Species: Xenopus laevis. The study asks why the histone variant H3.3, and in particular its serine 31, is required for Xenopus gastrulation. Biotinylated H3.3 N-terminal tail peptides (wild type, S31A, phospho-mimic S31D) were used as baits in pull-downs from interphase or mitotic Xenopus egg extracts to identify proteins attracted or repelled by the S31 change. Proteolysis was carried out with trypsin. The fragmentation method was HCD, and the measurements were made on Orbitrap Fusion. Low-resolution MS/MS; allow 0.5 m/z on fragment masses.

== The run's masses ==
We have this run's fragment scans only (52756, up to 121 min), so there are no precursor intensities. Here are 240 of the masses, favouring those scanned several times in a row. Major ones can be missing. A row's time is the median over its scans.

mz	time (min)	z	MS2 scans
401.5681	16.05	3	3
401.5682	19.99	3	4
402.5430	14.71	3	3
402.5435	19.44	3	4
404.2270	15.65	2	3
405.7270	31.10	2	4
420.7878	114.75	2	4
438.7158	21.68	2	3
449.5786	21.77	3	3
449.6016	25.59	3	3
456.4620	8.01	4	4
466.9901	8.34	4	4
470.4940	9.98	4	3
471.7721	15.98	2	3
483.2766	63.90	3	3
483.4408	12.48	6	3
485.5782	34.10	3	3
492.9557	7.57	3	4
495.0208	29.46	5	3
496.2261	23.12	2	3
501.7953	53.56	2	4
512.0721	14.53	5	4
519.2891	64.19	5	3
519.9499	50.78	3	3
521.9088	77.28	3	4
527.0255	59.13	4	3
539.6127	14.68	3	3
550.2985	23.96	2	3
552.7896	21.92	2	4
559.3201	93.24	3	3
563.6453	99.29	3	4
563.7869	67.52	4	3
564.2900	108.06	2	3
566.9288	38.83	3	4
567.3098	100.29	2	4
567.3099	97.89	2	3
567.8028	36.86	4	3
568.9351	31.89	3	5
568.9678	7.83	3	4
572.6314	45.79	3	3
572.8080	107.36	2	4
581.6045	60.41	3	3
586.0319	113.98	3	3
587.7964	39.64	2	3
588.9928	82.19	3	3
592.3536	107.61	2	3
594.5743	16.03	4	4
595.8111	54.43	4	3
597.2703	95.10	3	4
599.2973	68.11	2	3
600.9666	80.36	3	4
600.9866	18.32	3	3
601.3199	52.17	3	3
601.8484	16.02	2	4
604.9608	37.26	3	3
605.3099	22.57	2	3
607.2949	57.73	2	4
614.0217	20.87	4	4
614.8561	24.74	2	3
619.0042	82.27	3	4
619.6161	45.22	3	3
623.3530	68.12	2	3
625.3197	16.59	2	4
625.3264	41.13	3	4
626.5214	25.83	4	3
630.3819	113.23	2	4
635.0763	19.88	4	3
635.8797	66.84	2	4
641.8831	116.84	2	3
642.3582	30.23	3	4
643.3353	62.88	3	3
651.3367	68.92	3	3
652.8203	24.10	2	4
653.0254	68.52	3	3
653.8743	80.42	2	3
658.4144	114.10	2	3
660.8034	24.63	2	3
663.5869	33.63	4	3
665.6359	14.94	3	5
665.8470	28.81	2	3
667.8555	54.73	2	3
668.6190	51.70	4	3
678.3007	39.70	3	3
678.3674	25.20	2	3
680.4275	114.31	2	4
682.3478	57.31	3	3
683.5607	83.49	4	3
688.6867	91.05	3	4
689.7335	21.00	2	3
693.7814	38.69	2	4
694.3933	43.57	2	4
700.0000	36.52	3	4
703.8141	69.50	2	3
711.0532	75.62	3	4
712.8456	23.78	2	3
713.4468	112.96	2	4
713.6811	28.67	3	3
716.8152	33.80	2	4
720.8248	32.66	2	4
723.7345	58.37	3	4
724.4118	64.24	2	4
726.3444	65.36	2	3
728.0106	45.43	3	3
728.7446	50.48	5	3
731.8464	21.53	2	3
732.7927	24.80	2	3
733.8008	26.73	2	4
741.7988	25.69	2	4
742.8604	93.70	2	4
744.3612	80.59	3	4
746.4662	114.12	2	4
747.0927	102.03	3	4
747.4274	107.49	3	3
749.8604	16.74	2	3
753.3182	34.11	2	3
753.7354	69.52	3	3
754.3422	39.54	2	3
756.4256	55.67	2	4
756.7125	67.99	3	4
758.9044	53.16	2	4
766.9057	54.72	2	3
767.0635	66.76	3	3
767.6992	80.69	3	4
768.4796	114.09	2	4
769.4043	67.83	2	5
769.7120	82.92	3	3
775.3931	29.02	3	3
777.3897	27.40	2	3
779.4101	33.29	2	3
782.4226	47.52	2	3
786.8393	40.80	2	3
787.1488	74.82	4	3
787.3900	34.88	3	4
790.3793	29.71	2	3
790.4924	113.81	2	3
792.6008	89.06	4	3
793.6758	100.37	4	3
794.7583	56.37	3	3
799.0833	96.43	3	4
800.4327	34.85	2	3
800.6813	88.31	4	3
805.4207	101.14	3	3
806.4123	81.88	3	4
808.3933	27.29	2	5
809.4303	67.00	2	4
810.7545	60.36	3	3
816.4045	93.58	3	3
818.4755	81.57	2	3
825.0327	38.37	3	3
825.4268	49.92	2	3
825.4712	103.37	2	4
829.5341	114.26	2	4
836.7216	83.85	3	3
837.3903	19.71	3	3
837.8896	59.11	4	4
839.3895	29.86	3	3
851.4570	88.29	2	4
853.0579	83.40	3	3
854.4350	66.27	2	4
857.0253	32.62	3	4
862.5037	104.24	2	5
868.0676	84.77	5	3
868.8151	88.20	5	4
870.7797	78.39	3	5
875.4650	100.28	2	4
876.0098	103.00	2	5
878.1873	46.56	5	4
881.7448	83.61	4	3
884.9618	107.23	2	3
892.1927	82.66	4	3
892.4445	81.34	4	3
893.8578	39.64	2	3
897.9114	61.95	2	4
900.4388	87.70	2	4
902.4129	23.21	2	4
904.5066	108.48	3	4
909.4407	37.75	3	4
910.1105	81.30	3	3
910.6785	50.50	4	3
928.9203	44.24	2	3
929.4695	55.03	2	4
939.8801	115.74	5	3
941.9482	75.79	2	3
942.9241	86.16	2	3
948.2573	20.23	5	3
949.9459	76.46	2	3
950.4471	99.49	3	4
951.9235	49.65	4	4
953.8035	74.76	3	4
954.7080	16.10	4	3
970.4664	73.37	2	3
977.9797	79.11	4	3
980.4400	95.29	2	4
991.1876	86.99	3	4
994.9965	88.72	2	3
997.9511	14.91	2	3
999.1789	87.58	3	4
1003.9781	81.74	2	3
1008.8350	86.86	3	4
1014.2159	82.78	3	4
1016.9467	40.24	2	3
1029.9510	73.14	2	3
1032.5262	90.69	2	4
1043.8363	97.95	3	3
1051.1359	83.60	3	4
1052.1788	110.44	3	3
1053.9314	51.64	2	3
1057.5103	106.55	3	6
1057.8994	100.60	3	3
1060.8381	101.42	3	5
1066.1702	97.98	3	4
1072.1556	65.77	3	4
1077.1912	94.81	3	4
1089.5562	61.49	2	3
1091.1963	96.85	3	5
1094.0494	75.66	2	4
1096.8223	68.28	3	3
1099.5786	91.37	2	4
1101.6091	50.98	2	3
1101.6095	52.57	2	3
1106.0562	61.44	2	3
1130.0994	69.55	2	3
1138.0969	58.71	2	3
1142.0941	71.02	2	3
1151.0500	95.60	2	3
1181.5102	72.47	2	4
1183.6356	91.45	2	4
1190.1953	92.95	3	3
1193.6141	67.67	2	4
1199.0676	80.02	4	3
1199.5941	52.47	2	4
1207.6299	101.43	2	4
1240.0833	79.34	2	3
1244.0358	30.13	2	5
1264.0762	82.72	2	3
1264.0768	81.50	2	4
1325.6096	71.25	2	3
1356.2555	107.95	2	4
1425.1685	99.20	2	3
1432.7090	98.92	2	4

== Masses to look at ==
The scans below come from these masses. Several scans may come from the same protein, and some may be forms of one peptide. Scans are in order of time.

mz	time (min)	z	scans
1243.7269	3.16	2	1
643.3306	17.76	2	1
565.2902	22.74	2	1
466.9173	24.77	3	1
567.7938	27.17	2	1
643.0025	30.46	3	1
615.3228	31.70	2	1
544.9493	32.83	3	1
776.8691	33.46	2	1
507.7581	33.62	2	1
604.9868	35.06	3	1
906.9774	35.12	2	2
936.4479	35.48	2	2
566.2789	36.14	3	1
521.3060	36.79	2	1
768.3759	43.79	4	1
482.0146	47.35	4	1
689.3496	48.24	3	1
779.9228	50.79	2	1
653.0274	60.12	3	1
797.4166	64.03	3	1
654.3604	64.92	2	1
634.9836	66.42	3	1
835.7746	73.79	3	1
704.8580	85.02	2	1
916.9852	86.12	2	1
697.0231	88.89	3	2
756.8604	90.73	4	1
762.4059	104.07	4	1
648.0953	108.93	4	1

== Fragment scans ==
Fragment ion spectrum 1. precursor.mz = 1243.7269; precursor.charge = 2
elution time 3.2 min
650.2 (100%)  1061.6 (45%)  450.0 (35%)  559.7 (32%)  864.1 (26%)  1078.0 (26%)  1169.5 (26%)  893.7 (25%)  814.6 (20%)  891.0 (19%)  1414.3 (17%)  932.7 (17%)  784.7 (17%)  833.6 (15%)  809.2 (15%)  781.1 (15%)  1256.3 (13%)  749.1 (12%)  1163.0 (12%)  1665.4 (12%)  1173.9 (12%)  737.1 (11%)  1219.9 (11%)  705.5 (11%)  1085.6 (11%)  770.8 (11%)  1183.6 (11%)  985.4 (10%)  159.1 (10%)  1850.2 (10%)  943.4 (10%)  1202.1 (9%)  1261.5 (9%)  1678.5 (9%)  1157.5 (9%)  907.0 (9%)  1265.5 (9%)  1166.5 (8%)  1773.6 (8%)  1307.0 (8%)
Peptide: no peptide assigned

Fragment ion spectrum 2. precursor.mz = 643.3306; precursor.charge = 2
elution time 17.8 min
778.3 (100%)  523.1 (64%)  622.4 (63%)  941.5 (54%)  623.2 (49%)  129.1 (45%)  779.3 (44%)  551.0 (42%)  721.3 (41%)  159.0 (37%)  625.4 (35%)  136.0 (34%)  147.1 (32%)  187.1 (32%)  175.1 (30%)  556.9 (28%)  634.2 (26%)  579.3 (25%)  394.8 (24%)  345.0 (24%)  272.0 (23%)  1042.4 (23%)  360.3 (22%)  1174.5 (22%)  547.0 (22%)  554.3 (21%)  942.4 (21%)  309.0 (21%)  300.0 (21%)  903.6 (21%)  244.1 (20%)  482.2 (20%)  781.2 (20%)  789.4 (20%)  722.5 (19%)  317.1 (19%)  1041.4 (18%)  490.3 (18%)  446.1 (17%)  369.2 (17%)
Peptide: GEGTYGVVYKGR - 99%
Ion assignments:
Imm-Y 136.0
a2 159.0
y1 175.1
b2 187.1
b3 244.1
a4 317.1
b4 345.0
y3 360.3
b5-H2O 490.3
y4 523.1
b6-H2O 547.0
y5 622.4
precursor-H2O^2 634.2
y6 721.3
y6 iso1 722.5
y7 778.3
y7 iso1 779.3
y8 941.5
y8 iso1 942.4
y9 1042.4

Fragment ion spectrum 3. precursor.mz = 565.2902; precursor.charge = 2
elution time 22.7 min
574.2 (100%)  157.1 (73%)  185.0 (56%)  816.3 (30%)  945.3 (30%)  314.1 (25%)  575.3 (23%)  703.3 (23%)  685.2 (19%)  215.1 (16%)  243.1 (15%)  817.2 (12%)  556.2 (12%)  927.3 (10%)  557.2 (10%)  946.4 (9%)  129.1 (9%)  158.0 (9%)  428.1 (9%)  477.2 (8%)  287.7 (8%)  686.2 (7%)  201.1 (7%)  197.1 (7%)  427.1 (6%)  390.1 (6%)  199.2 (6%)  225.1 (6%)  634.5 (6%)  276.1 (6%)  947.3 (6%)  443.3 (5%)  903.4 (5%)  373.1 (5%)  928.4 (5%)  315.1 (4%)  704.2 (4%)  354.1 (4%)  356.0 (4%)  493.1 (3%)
Peptide: ALELEPSNEK - 99%
Ion assignments:
y1-H2O 129.1
a2 157.1
b2 185.0
y2 276.1
y5^2 287.7
b3 314.1
y3-NH3 373.1
y3 390.1
b4 427.1
y4 477.2
y5 574.2
y5 iso1 575.3
y6-H2O 685.2
y6 703.3
y6 iso1 704.2
y7 816.3
y7 iso1 817.2
y8-H2O 927.3
y8-H2O iso1 928.4
y8 945.3
y8 iso1 946.4

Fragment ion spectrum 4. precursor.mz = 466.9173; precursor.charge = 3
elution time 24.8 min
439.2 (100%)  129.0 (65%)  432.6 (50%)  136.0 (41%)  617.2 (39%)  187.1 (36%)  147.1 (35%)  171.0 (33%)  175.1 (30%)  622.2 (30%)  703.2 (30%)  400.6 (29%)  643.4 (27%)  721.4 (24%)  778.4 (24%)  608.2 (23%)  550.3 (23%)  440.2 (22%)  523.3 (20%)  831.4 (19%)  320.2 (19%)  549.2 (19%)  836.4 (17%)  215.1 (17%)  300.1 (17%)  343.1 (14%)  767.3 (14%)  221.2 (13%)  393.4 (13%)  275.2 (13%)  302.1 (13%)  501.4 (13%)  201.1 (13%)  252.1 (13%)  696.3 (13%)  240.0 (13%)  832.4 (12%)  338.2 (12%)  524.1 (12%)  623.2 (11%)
Against scan 2, this peptide measures about 113.08 Da heavier. Shared peaks include scan 2's y1, y4, y5, y6 and y7. Moved by the same mass: scan 2's b2 to 300.1 (b3 here).
Peptide: IGEGTYGVVYKGR - 99%
Ion assignments:
Imm-Y 136.0
b2 171.0
y1 175.1
y2-NH3 215.1
b3 300.1
b6-H2O^2 302.1
y3-NH3 343.1
b9^2 439.2
y4 523.3
y10^2 550.3
y5 622.2
y5 iso1 623.2
y12^2 643.4
y6 721.4
y7 778.4

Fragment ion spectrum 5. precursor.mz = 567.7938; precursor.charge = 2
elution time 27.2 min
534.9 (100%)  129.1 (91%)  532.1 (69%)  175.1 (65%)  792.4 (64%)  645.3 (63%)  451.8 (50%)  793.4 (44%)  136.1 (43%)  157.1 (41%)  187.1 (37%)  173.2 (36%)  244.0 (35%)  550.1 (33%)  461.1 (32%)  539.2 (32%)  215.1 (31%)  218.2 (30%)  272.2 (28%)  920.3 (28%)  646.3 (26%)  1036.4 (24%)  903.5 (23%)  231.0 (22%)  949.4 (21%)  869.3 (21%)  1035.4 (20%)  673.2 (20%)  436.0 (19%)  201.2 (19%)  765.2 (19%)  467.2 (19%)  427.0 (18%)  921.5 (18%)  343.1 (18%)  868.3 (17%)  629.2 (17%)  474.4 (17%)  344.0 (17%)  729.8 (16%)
Peptide: VDQFLANEAK - 99%
Ion assignments:
y1-H2O 129.1
a2 187.1
y2-NH3 201.2
b2 215.1
y2 218.2
b3 343.1
y4 461.1
y5 532.1
y6 645.3
y6 iso1 646.3
y7 792.4
y8-NH3 903.5
y8 920.3
y8 iso1 921.5
y9 1035.4

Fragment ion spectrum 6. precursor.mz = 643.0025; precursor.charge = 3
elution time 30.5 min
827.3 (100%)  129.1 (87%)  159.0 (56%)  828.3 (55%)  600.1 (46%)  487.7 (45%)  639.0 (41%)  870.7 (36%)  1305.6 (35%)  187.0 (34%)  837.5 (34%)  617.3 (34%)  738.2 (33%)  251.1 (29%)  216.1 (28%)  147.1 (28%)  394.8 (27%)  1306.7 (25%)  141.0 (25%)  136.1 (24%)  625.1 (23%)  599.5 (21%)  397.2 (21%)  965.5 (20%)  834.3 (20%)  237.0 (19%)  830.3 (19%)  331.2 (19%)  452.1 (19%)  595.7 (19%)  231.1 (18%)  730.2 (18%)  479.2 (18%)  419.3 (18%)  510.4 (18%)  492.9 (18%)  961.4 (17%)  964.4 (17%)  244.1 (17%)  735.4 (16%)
Peptide: GEGYSKPNEGAVVELHLK - 99%
Ion assignments:
y1-H2O 129.1
Imm-Y 136.1
y1 147.1
a2 159.0
b2 187.0
a3 216.1
b3 244.1
y3 397.2
y7^2 419.3
y4 or b10^2 510.4
b12^2 or y11-H2O^2 595.7
y6 738.2
b16^2 834.3
y7 837.5
y16^2 870.7
y9 965.5
y12 1305.6
y12 iso1 1306.7

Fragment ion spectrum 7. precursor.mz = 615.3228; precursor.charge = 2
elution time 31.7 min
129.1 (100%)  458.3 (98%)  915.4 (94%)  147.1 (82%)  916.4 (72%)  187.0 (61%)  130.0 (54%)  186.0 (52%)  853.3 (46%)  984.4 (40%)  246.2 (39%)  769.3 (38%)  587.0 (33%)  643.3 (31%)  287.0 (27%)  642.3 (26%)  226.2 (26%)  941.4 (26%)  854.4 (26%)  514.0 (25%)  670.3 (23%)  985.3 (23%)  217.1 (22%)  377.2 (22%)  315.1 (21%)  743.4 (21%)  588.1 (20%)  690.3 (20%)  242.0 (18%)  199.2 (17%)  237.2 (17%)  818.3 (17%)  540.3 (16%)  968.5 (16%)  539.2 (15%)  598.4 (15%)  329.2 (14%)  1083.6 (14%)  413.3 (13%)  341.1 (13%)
Peptide: GAGEPKCPLMVK - 99%
Ion assignments:
b2 129.1
y1 147.1
b3 186.0
y2 246.2
a4 287.0
b4 315.1
y3 377.2
y8^2 458.3
y9-H2O^2 514.0
b6 540.3
y11^2 587.0
b7 643.3
y6 690.3
y7 818.3
b9 853.3
b9 iso1 854.4
y8 915.4
b10 984.4
b10 iso1 985.3
b11 or y10-H2O 1083.6

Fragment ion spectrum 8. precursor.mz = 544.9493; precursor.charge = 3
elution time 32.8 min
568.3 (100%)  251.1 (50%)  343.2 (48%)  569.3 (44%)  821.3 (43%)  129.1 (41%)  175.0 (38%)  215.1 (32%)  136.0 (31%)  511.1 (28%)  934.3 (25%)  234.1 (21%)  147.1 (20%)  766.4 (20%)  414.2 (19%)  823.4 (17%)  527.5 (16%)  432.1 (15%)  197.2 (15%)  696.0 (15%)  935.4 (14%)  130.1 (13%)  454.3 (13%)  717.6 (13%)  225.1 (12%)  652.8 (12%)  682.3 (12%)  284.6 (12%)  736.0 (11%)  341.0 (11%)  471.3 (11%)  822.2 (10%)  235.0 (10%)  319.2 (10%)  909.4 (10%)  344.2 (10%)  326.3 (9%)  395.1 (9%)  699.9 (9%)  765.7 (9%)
Peptide: EISEEHNLLPQPAR - 99%
Ion assignments:
y1 175.0
a2 215.1
b2-H2O 225.1
y5^2 284.6
y3 343.2
y4 471.3
y5 568.3
y5 iso1 569.3
y11^2 652.8
y12^2 696.0
b7-H2O 821.3
b7-H2O iso1 822.2
b8-H2O 934.3
b8-H2O iso1 935.4

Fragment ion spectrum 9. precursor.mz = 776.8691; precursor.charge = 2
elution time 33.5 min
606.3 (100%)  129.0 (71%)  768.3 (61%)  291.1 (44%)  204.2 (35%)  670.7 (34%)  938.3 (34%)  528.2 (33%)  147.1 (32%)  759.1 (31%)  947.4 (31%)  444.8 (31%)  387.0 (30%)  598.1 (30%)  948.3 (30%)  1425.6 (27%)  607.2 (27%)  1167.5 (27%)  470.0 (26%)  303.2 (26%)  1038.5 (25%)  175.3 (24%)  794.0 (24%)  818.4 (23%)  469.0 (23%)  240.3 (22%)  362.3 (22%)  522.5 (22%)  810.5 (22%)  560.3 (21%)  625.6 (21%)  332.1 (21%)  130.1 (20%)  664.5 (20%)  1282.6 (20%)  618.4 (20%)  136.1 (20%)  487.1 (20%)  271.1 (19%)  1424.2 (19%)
Peptide: KAADETW[+15.9949]EPFASGK - 90%
Ion assignments:
y1 147.1
y2 204.2
b3 271.1
y3 291.1
y4 362.3
y6 606.3
y6 iso1 607.2
precursor-H2O^2 768.3
b7 818.4
b8 947.4
y9 1038.5
y10 1167.5
y11 1282.6

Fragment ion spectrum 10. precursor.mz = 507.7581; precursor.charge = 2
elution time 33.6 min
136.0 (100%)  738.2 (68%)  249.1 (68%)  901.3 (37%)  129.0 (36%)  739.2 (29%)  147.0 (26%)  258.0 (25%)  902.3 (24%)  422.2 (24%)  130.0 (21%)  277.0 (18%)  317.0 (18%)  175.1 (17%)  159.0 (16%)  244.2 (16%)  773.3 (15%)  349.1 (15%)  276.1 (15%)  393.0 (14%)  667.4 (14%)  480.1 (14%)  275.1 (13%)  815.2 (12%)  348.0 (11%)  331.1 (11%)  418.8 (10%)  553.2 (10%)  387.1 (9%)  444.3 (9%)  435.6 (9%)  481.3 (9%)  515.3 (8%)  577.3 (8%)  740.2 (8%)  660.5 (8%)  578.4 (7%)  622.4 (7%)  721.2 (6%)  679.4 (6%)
Peptide: IYANMFQK - 99%
Ion assignments:
y1-H2O 129.0
Imm-Y 136.0
y1 147.0
a2 249.1
y2-NH3 258.0
y2 275.1
b2 277.0
b3 348.0
y3 422.2
y4 553.2
y5 667.4
y6-NH3 721.2
y6 738.2
y6 iso1 739.2
y7 901.3
y7 iso1 902.3

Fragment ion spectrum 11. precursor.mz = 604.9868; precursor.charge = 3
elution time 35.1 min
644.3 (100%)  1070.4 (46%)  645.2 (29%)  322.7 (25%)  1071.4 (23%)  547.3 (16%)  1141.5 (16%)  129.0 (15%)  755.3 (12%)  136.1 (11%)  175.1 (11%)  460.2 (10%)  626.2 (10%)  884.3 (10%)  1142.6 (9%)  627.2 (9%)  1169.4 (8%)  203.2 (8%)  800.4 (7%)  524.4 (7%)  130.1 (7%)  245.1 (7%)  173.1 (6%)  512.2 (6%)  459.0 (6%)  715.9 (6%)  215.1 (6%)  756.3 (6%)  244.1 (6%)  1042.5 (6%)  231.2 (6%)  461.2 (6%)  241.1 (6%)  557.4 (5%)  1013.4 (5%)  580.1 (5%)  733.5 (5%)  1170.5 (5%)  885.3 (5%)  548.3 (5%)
Peptide: IRLENEEEGVPSTAIR - 99%
Ion assignments:
y1 175.1
y6^2 322.7
y4 460.2
b4 512.2
y5 547.3
y5 iso1 548.3
b5 626.2
y6 644.3
y6 iso1 645.2
y13^2 715.9
b6 755.3
b6 iso1 756.3
y8 800.4
b7 884.3
b7 iso1 885.3
b8 1013.4
b9 1070.4
b9 iso1 1071.4
a10 1141.5
b10 1169.4
b10 iso1 1170.5

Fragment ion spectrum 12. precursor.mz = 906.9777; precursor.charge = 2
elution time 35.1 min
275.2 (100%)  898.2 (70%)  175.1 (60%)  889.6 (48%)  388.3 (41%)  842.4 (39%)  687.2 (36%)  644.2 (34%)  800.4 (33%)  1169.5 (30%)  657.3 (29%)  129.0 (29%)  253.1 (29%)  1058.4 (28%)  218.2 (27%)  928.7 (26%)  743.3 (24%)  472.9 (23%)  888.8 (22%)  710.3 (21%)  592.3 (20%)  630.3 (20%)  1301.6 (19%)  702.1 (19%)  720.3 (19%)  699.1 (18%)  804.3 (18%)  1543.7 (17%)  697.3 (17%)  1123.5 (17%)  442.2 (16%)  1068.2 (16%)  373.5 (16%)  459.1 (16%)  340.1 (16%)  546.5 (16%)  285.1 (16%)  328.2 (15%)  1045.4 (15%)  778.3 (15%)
The same neutral mass as scan 11, at another charge and at about the same time. Shared peaks include that scan's b10, y1, y6 and y8.
Peptide: IRLENEEEGVPSTAIR - 90%
Ion assignments:
y1 175.1
b2-NH3 253.1
y4-H2O 442.2
y6 644.2
y7 743.3
y8 800.4
precursor-H2O^2 898.2
y10 1058.4
b10 1169.5
y12 1301.6
y14 1543.7

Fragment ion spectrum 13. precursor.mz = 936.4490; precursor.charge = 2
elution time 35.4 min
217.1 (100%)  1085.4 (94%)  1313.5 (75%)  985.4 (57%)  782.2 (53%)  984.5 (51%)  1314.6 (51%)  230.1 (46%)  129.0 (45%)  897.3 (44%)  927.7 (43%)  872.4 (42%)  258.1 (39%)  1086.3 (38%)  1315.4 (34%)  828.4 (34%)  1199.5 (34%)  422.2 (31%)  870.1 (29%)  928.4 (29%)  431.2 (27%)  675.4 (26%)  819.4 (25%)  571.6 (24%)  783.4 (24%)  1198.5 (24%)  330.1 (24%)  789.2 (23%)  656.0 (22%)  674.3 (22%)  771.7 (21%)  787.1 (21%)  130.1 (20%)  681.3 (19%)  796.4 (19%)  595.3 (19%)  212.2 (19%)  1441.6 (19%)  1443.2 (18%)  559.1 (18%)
Peptide: SELTKDLTSDTSGDFQK - 99%
Ion assignments:
y1-H2O 129.0
b2 217.1
y2-NH3 258.1
b3 330.1
y3 422.2
b4 431.2
b5 559.1
b6 674.3
y6 681.3
y14^2 771.7
y7 782.2
y7 iso1 783.4
b7 787.1
y15-H2O^2 819.4
y15^2 828.4
y8 897.3
precursor-H2O^2 927.7
precursor-NH3^2 928.4
y9 984.5
y10 1085.4
y10 iso1 1086.3
y11 1198.5
y12 1313.5
y12 iso1 1314.6
y13 1441.6

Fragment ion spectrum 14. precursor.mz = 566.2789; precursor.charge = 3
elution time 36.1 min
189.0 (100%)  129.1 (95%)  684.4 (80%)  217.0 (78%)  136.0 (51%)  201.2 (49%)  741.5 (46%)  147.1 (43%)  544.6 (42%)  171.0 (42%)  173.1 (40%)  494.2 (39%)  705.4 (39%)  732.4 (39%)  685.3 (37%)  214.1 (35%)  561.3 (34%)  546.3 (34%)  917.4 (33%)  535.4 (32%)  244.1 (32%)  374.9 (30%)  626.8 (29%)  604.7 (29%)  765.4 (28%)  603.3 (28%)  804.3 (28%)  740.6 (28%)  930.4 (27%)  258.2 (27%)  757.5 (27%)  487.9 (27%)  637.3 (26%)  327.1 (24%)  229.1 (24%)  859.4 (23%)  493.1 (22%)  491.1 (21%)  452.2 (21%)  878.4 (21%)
Peptide: SEIDMNEIKAQYQK - 99%
Ion assignments:
y1-H2O 129.1
Imm-Y 136.0
y1 147.1
a2 189.0
b2 217.0
y2-NH3 258.2
y9^2 561.3
y10^2 626.8
y5 637.3
y11^2 684.4
y12^2 740.6
y6 765.4
y7 878.4

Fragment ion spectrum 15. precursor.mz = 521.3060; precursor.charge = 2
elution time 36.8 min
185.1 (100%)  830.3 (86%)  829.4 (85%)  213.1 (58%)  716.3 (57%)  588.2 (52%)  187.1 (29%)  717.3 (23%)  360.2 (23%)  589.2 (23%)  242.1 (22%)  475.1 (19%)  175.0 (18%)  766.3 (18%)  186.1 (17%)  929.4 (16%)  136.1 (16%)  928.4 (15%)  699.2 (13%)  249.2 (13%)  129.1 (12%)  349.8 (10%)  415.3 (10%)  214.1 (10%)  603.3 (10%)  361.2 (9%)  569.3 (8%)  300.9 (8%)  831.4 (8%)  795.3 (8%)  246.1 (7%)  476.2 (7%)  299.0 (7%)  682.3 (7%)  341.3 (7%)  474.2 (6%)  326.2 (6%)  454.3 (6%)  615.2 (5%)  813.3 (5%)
Peptide: IVLQIDNAR - 50%; LVLQIDNAR - 50%
Leucine and isoleucine cannot be told apart here.
Ion assignments (top candidate):
y1 175.0
a2 185.1
b2 213.1
y2 246.1
b3 326.2
y6-H2O^2 349.8
y3 360.2
y7^2 415.3
b4 454.3
y4 475.1
y4 iso1 476.2
y5 588.2
y5 iso1 589.2
b6 682.3
y6-NH3 699.2
y6 716.3
y6 iso1 717.3
y7 829.4
y8 928.4

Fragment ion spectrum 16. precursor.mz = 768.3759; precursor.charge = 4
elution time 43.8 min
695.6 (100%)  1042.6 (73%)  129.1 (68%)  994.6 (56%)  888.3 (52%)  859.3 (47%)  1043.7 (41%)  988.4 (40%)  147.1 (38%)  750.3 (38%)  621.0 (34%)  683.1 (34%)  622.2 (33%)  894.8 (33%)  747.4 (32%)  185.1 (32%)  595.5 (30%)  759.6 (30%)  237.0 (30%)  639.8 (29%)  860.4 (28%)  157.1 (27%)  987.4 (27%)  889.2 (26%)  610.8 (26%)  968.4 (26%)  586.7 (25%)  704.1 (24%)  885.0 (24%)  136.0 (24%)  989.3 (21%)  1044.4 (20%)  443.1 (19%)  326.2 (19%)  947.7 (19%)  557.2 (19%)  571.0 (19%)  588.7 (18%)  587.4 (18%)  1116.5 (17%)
Peptide: LAEKESTEVPPTPSDIEMKEPDENGSLK - 90%
Ion assignments:
y1-H2O 129.1
y1 147.1
a2 157.1
b2 185.1
b5 571.0
y19^3 695.6
b7 759.6
y8 859.3
y8 iso1 860.4
b8 888.3
b8 iso1 889.2
y16^2 894.8
b9 987.4
y9 988.4
y9 iso1 989.3
y19^2 1042.6
y10 1116.5

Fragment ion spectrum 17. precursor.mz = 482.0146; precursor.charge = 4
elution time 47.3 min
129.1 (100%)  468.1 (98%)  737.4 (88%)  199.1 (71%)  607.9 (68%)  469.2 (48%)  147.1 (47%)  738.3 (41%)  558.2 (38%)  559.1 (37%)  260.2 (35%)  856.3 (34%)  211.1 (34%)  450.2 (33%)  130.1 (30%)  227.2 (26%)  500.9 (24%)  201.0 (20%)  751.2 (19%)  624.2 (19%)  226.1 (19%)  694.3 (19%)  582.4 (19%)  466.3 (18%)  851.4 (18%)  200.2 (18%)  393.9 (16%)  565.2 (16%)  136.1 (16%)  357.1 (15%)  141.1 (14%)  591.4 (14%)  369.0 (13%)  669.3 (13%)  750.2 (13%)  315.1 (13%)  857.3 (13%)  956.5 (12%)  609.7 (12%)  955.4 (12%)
Peptide: EEKVPQVDVDRAVAELK - 90%
Ion assignments:
y1-H2O 129.1
y1 147.1
y2 260.2
b3-H2O 369.0
y7^2 393.9
b4-H2O 468.1
y9^2 500.9
y10^2 558.2
b5-H2O 565.2
y11^2 607.9
b6-NH3 694.3

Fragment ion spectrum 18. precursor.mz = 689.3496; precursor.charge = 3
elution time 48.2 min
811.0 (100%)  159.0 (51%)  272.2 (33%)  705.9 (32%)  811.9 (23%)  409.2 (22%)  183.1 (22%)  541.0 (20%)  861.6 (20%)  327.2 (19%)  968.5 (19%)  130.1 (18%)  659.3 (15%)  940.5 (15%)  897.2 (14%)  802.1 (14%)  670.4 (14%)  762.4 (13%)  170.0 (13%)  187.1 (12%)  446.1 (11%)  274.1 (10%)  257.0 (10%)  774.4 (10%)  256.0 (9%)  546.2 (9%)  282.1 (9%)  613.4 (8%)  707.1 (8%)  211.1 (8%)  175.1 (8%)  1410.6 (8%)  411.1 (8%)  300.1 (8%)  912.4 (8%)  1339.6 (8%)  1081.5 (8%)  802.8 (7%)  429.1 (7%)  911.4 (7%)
Peptide: EGAVGPM[+15.9949]GIVGPTGNLGPVGDR - 90%
Ion assignments:
a2 159.0
y1 175.1
b2 187.1
y5^2 or y2-H2O 272.2
y4-NH3 429.1
y4 446.1
b17^2 762.4
b18-H2O^2 802.1
b18^2 811.0
y20^2 940.5
y10-NH3 968.5
b12 1081.5

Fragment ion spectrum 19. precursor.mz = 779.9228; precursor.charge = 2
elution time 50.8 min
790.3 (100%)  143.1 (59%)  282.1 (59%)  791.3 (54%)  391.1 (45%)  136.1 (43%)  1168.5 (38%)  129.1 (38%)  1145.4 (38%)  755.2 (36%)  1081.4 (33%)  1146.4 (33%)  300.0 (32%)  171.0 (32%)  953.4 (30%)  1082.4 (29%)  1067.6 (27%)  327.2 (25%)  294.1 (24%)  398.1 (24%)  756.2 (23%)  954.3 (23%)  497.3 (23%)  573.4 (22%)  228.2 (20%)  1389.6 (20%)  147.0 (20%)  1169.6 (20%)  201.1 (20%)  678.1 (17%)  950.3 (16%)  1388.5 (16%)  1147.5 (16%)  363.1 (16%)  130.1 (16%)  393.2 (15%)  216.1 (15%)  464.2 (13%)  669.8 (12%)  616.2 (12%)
Peptide: unassigned

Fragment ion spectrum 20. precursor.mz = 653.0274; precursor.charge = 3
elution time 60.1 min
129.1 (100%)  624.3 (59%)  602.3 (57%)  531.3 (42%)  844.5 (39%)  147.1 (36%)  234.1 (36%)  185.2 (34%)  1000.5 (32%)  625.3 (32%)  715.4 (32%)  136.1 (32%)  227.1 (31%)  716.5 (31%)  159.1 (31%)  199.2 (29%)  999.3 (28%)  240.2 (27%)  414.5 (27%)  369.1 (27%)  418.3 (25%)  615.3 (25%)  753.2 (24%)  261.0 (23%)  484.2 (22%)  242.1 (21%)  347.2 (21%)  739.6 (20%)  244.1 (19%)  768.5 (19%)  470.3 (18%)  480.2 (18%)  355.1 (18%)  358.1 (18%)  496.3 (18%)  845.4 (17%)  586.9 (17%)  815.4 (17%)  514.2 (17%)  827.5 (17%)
Peptide: LKQQEQEDLELAIALSK picked at isotope +1 - 99%
Ion assignments:
y1-H2O 129.1
y1 147.1
y2 234.1
b2 242.1
y3 347.2
y7^2 358.1
y4 418.3
y9-H2O^2 or a4 470.3
b4-H2O 480.2
y5-NH3 514.2
y5 531.3
y6 602.3
y7 715.4
y8 844.5
y8 iso1 845.4
b8 999.3

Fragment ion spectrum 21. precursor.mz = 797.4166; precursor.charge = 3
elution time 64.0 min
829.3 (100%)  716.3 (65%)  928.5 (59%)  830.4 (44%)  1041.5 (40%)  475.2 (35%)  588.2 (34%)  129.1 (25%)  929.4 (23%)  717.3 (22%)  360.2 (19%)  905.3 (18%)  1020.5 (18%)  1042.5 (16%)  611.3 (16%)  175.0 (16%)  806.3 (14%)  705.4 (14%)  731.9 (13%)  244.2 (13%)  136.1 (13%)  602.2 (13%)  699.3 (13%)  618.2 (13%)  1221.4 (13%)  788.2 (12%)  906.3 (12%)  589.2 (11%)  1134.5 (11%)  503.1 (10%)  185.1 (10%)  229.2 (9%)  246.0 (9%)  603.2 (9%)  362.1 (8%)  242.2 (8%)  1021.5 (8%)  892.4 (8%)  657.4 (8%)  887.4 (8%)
Peptide: KQVFDSTVDNSQLVLQIDNAR - 99%
Ion assignments:
b2^2 129.1
y1 175.0
a2 or y2-NH3 229.2
y2 246.0
y3 360.2
y4 475.2
b4 503.1
y5 588.2
y5 iso1 589.2
b11-H2O^2 602.2
b11^2 611.3
b5 618.2
y6-NH3 699.3
b6 705.4
y6 716.3
y6 iso1 717.3
b13^2 731.9
b7-H2O 788.2
b7 806.3
y7 829.3
y7 iso1 830.4
b8 905.3
b8 iso1 906.3
y8 928.5
y8 iso1 929.4
b9 1020.5
b9 iso1 1021.5
y9 1041.5
y9 iso1 1042.5
b10 1134.5
b11 1221.4

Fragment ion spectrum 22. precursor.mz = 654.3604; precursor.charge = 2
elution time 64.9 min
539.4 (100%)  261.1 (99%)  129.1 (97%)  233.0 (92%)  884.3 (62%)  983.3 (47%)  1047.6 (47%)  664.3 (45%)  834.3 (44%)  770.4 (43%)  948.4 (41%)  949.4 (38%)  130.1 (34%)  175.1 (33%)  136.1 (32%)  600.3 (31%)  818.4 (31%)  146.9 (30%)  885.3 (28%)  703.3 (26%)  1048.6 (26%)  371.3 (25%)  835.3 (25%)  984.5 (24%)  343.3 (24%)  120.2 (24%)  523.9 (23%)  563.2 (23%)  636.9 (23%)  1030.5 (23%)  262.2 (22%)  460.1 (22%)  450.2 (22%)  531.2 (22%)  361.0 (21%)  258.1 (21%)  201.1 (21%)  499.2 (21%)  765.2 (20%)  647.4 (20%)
Peptide: LFVNGLTLAGM[+15.9949]R - 99%
Ion assignments:
Imm-F 120.2
y1 175.1
a2 233.0
b2 261.1
y4 450.2
b5 531.2
y5 563.2
y6 664.3
y8 834.3
y8 iso1 835.3
y9 948.4
y10-NH3 1030.5
y10 1047.6
y10 iso1 1048.6

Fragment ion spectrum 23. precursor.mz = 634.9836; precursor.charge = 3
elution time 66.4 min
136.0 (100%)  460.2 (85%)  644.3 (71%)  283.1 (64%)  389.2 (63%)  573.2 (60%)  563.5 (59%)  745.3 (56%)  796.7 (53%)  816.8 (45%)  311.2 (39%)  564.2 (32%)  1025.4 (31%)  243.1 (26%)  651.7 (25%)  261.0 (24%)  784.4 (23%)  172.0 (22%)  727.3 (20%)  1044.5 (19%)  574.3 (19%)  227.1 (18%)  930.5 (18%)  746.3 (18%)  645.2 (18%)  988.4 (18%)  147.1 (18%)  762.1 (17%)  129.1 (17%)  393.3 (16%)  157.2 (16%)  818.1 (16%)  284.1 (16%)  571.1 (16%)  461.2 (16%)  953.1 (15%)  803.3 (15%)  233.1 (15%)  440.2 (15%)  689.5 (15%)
Peptide: YFSSFGNLGNATAIAGNAK - 99%
Ion assignments:
Imm-Y 136.0
y1 147.1
b4^2 243.1
a2 283.1
b2 311.2
y4 389.2
y5 460.2
y5 iso1 461.2
y6 573.2
y6 iso1 574.3
y7 644.3
y7 iso1 645.2
y8-H2O 727.3
y8 745.3
y8 iso1 746.3
y17^2 796.7
b7 803.3
y10 930.5

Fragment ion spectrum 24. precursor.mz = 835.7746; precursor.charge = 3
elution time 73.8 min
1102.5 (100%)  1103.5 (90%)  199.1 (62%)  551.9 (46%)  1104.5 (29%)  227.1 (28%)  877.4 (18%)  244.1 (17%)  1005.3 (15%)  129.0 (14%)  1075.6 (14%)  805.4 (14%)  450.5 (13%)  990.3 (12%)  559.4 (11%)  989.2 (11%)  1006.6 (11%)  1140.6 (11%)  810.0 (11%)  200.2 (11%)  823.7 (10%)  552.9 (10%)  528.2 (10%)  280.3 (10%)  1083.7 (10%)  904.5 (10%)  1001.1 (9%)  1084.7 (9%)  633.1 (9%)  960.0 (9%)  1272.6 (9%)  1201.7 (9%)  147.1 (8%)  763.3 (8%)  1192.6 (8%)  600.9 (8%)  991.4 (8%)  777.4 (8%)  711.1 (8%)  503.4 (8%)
Peptide: LLEGDSFDLQDAVPTVTTQTVKK - 99%
Ion assignments:
y1-H2O 129.0
y1 147.1
a2 199.1
b2 227.1
y9^2 503.4
b5 528.2
y10^2 551.9
y7 805.4
b8 877.4
y8 904.5
b9 990.3
b9 iso1 991.4
y20^2 1075.6
y10 1102.5
y11 1201.7
y12 1272.6

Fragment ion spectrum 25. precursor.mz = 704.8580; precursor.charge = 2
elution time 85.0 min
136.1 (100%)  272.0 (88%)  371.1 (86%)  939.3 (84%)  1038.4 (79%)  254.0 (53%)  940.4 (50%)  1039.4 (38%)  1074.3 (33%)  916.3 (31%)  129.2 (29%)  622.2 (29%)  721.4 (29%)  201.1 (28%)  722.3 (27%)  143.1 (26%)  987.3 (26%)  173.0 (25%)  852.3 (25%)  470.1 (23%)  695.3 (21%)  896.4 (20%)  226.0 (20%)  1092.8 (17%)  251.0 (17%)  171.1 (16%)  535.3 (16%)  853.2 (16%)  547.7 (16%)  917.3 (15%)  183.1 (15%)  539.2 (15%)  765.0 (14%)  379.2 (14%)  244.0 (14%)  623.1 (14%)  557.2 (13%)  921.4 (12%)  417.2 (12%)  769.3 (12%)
Peptide: [+42.0106]-ASAVVSMVSTTASR - 99%
Ion assignments:
a2 173.0
b2-H2O 183.1
b2 201.1
a3 or y2-H2O 244.0
b3-H2O 254.0
b3 272.0
b4 371.1
y4-NH3 417.2
b5 470.1
y5 535.3
b6-H2O 539.2
b6 557.2
y6 622.2
y6 iso1 623.1
y7 721.4
b8-H2O 769.3
y8 852.3
y8 iso1 853.2
y9-H2O 921.4
y9 939.3
y9 iso1 940.4
y10 1038.4
y10 iso1 1039.4

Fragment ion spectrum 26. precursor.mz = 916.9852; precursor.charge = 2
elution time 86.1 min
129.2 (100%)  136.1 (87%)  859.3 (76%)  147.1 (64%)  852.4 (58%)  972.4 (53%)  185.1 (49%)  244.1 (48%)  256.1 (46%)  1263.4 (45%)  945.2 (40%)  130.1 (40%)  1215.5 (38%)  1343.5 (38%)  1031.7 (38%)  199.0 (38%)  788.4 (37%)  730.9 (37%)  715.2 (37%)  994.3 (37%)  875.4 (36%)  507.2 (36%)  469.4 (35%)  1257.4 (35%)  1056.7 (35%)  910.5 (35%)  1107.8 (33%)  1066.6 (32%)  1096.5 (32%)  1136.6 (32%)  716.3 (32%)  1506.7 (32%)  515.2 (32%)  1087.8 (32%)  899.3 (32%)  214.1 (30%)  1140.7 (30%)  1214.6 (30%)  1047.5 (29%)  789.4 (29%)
Peptide: IAAAYEEILAADNLDIK - 99%
Ion assignments:
y1-H2O 129.2
Imm-Y 136.1
y1 147.1
b2 185.1
b3 256.1
y7 788.4
y8 859.3
y9 972.4
y11 1214.6
y12 1343.5
y13 1506.7

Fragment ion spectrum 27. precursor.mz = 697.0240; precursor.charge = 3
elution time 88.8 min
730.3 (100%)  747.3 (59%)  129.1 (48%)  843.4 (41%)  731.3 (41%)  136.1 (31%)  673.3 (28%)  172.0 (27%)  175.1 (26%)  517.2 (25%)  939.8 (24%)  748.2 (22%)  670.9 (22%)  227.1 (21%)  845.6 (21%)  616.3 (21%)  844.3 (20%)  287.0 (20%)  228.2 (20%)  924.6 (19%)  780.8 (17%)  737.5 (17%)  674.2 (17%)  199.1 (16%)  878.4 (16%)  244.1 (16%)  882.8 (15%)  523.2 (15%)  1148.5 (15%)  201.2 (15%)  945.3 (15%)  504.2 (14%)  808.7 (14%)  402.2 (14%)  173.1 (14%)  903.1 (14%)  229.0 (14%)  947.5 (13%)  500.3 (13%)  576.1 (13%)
Peptide: NGDLDEVKEFVLGGVDINR - 99%
Ion assignments:
b2 172.0
y1 175.1
b3 287.0
y3 402.2
y4 517.2
y5 616.3
y6 673.3
y7 730.3
y7 iso1 731.3
b14^2 737.5
y8 843.4
y15^2 845.6

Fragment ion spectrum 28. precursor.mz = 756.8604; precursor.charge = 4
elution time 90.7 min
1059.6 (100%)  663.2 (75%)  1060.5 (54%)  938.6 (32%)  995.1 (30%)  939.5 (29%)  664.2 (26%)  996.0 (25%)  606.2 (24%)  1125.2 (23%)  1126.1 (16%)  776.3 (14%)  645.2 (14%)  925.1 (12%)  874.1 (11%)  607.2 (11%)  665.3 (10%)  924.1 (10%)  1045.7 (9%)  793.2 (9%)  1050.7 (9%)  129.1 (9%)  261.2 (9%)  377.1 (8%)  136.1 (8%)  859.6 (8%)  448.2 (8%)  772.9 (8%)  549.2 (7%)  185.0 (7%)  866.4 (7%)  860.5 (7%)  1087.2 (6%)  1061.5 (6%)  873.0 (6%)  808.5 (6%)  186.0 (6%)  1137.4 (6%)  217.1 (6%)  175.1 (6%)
Peptide: ASLEGTLHDTEARYAMELEMLGGTAMAR - 99%
Ion assignments:
Imm-Y 136.1
y1 175.1
y3 377.1
y4 448.2
y5 549.2
y6 606.2
y6 iso1 607.2
y7-H2O 645.2
y7 663.2
y7 iso1 664.2
b14^2 772.9
y8 776.3
b15^2 808.5
b16^2 874.1
b17^2 938.6
b18^2 995.1
b19-H2O^2 or y19^2 1050.7
b19^2 1059.6
b20^2 1125.2
b11-NH3 1137.4

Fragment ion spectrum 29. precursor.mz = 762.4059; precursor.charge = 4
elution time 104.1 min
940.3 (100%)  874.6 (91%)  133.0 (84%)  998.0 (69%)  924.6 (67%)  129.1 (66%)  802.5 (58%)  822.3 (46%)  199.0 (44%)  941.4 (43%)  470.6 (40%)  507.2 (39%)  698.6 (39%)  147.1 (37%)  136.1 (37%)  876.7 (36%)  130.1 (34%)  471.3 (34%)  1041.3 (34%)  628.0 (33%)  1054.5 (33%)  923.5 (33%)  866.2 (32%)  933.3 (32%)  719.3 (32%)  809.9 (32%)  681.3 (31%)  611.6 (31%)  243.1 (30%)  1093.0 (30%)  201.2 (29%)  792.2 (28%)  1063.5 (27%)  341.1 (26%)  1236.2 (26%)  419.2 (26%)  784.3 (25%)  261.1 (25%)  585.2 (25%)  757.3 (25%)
Peptide: AHQFTIGNALFVEQTVNILKGFEENVK - 90%
Ion assignments:
y1-H2O 129.1
y1 147.1
b9^2 470.6
b5 585.2
y14^2 809.9
y7 822.3
y15^2 874.6
b9 940.3
b9 iso1 941.4
y17^2 998.0
y18^2 1054.5
y9 1063.5

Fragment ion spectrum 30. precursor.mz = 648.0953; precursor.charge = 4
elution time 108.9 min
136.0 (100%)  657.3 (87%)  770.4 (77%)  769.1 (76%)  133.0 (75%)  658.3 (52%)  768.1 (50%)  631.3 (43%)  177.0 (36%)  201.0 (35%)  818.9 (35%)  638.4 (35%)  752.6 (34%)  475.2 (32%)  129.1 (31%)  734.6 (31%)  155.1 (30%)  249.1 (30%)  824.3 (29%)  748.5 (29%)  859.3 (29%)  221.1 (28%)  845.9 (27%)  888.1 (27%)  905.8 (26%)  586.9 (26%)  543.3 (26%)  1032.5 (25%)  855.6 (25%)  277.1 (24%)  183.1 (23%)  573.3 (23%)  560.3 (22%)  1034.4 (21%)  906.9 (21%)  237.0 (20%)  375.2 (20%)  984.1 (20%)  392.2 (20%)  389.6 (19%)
Peptide: LDYITYLATFDQLFDIPKERK - 90%
Ion assignments:
y1-H2O 129.1
Imm-Y 136.0
a2 201.0
b3 392.2
y4-NH3 543.3
y4 560.3
y9^2 573.3
y5 657.3
y12^2 768.1
b6 769.1
y6 770.4
y13^2 818.9
y14-NH3^2 or y14-H2O^2 845.9
y8 1032.5

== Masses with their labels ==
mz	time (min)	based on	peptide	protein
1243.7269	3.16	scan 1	unknown	-
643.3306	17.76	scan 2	GEGTYGVVYKGR	cdk1-a (or a close relative)
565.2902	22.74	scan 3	ALELEPSNEK	peptidylprolyl isomerase (A0A974D6Q9)
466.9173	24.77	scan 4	IGEGTYGVVYKGR	cdk1-a (or a close relative)
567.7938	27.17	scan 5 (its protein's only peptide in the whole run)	VDQFLANEAK	kif1b.S (rests on one peptide)
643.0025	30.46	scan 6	GEGYSKPNEGAVVELHLK	peptidylprolyl isomerase (A0A974D6Q9)
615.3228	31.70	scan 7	GAGEPKCPLMVK	TTR of Bos taurus, a contaminant
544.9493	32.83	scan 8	EISEEHNLLPQPAR	pold2
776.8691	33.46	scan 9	KAADETW[+15.9949]EPFASGK	TTR of Bos taurus, a contaminant
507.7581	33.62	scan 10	IYANMFQK	peptidylprolyl isomerase (A0A974D6Q9)
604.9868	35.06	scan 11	IRLENEEEGVPSTAIR	cdk1-a (or a close relative)
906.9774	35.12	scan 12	IRLENEEEGVPSTAIR	cdk1-a (or a close relative)
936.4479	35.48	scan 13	SELTKDLTSDTSGDFQK	Annexin (A0A974DTL0)
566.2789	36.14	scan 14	SEIDMNEIKAQYQK	Annexin (A0A974DTL0)
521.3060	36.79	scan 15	IVLQIDNAR (I or L uncertain)	krt18-b (or a close relative)
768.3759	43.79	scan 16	LAEKESTEVPPTPSDIEMKEPDENGSLK	peptidylprolyl isomerase (A0A974D6Q9)
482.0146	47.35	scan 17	EEKVPQVDVDRAVAELK	gars1.L
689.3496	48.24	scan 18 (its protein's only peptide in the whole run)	EGAVGPM[+15.9949]GIVGPTGNLGPVGDR	col27a1.S (rests on one peptide)
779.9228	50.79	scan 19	unknown	-
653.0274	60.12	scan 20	LKQQEQEDLELAIALSK picked at isotope +1	Epidermal growth factor receptor substrate 15 (A0A974HPG0)
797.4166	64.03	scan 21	KQVFDSTVDNSQLVLQIDNAR	krt18-b (or a close relative)
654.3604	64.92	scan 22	LFVNGLTLAGM[+15.9949]R	pfn1.L
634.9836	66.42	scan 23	YFSSFGNLGNATAIAGNAK	Hemoglobin subunit beta-2-like (A0A1L8EQ32) (or a close relative)
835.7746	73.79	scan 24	LLEGDSFDLQDAVPTVTTQTVKK	krt18-b (or a close relative)
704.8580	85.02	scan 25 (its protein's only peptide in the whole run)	[+42.0106]-ASAVVSMVSTTASR	gkap1-b (rests on one peptide)
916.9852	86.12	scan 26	IAAAYEEILAADNLDIK	pus7.L
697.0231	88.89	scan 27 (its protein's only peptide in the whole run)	NGDLDEVKEFVLGGVDINR	mtpn.L (rests on one peptide)
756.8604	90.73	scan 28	ASLEGTLHDTEARYAMELEMLGGTAMAR	krt18-b (or a close relative)
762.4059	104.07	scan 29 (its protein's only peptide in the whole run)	AHQFTIGNALFVEQTVNILKGFEENVK	serpina6 (rests on one peptide)
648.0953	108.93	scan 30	LDYITYLATFDQLFDIPKERK	sf3a3.S

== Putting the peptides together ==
- Scans 2, 4, 11 and 12: 3 peptides of Cyclin-dependent kinase 1-A (cdk1-a, P35567). These scans cover residues 10-22 and 35-50 of its 302 residues. Each could also come from a close relative.
- Scans 3, 6, 10 and 16: 4 peptides of peptidylprolyl isomerase (XELAEV_18019949mg, A0A974D6Q9). These scans cover residues 154-171, 341-350 and 406-441 of its 447 residues.
- Scans 7 and 9: 2 peptides of Transthyretin (TTR, O46375, Bos taurus), a common contaminant. These scans cover residues 24-35 and 55-68 of its 147 residues.
- Scans 13 and 14: 2 peptides of Annexin (XELAEV_18010117mg, A0A974DTL0). These scans cover residues 154-170 and 296-309 of its 338 residues.
- Scans 15, 21, 24 and 28: 4 peptides of Keratin, type I cytoskeletal 18-B (krt18-b, Q7SY65). These scans cover residues 140-160, 320-347 and 385-407 of its 432 residues. 1 of the peptides could also come from a close relative.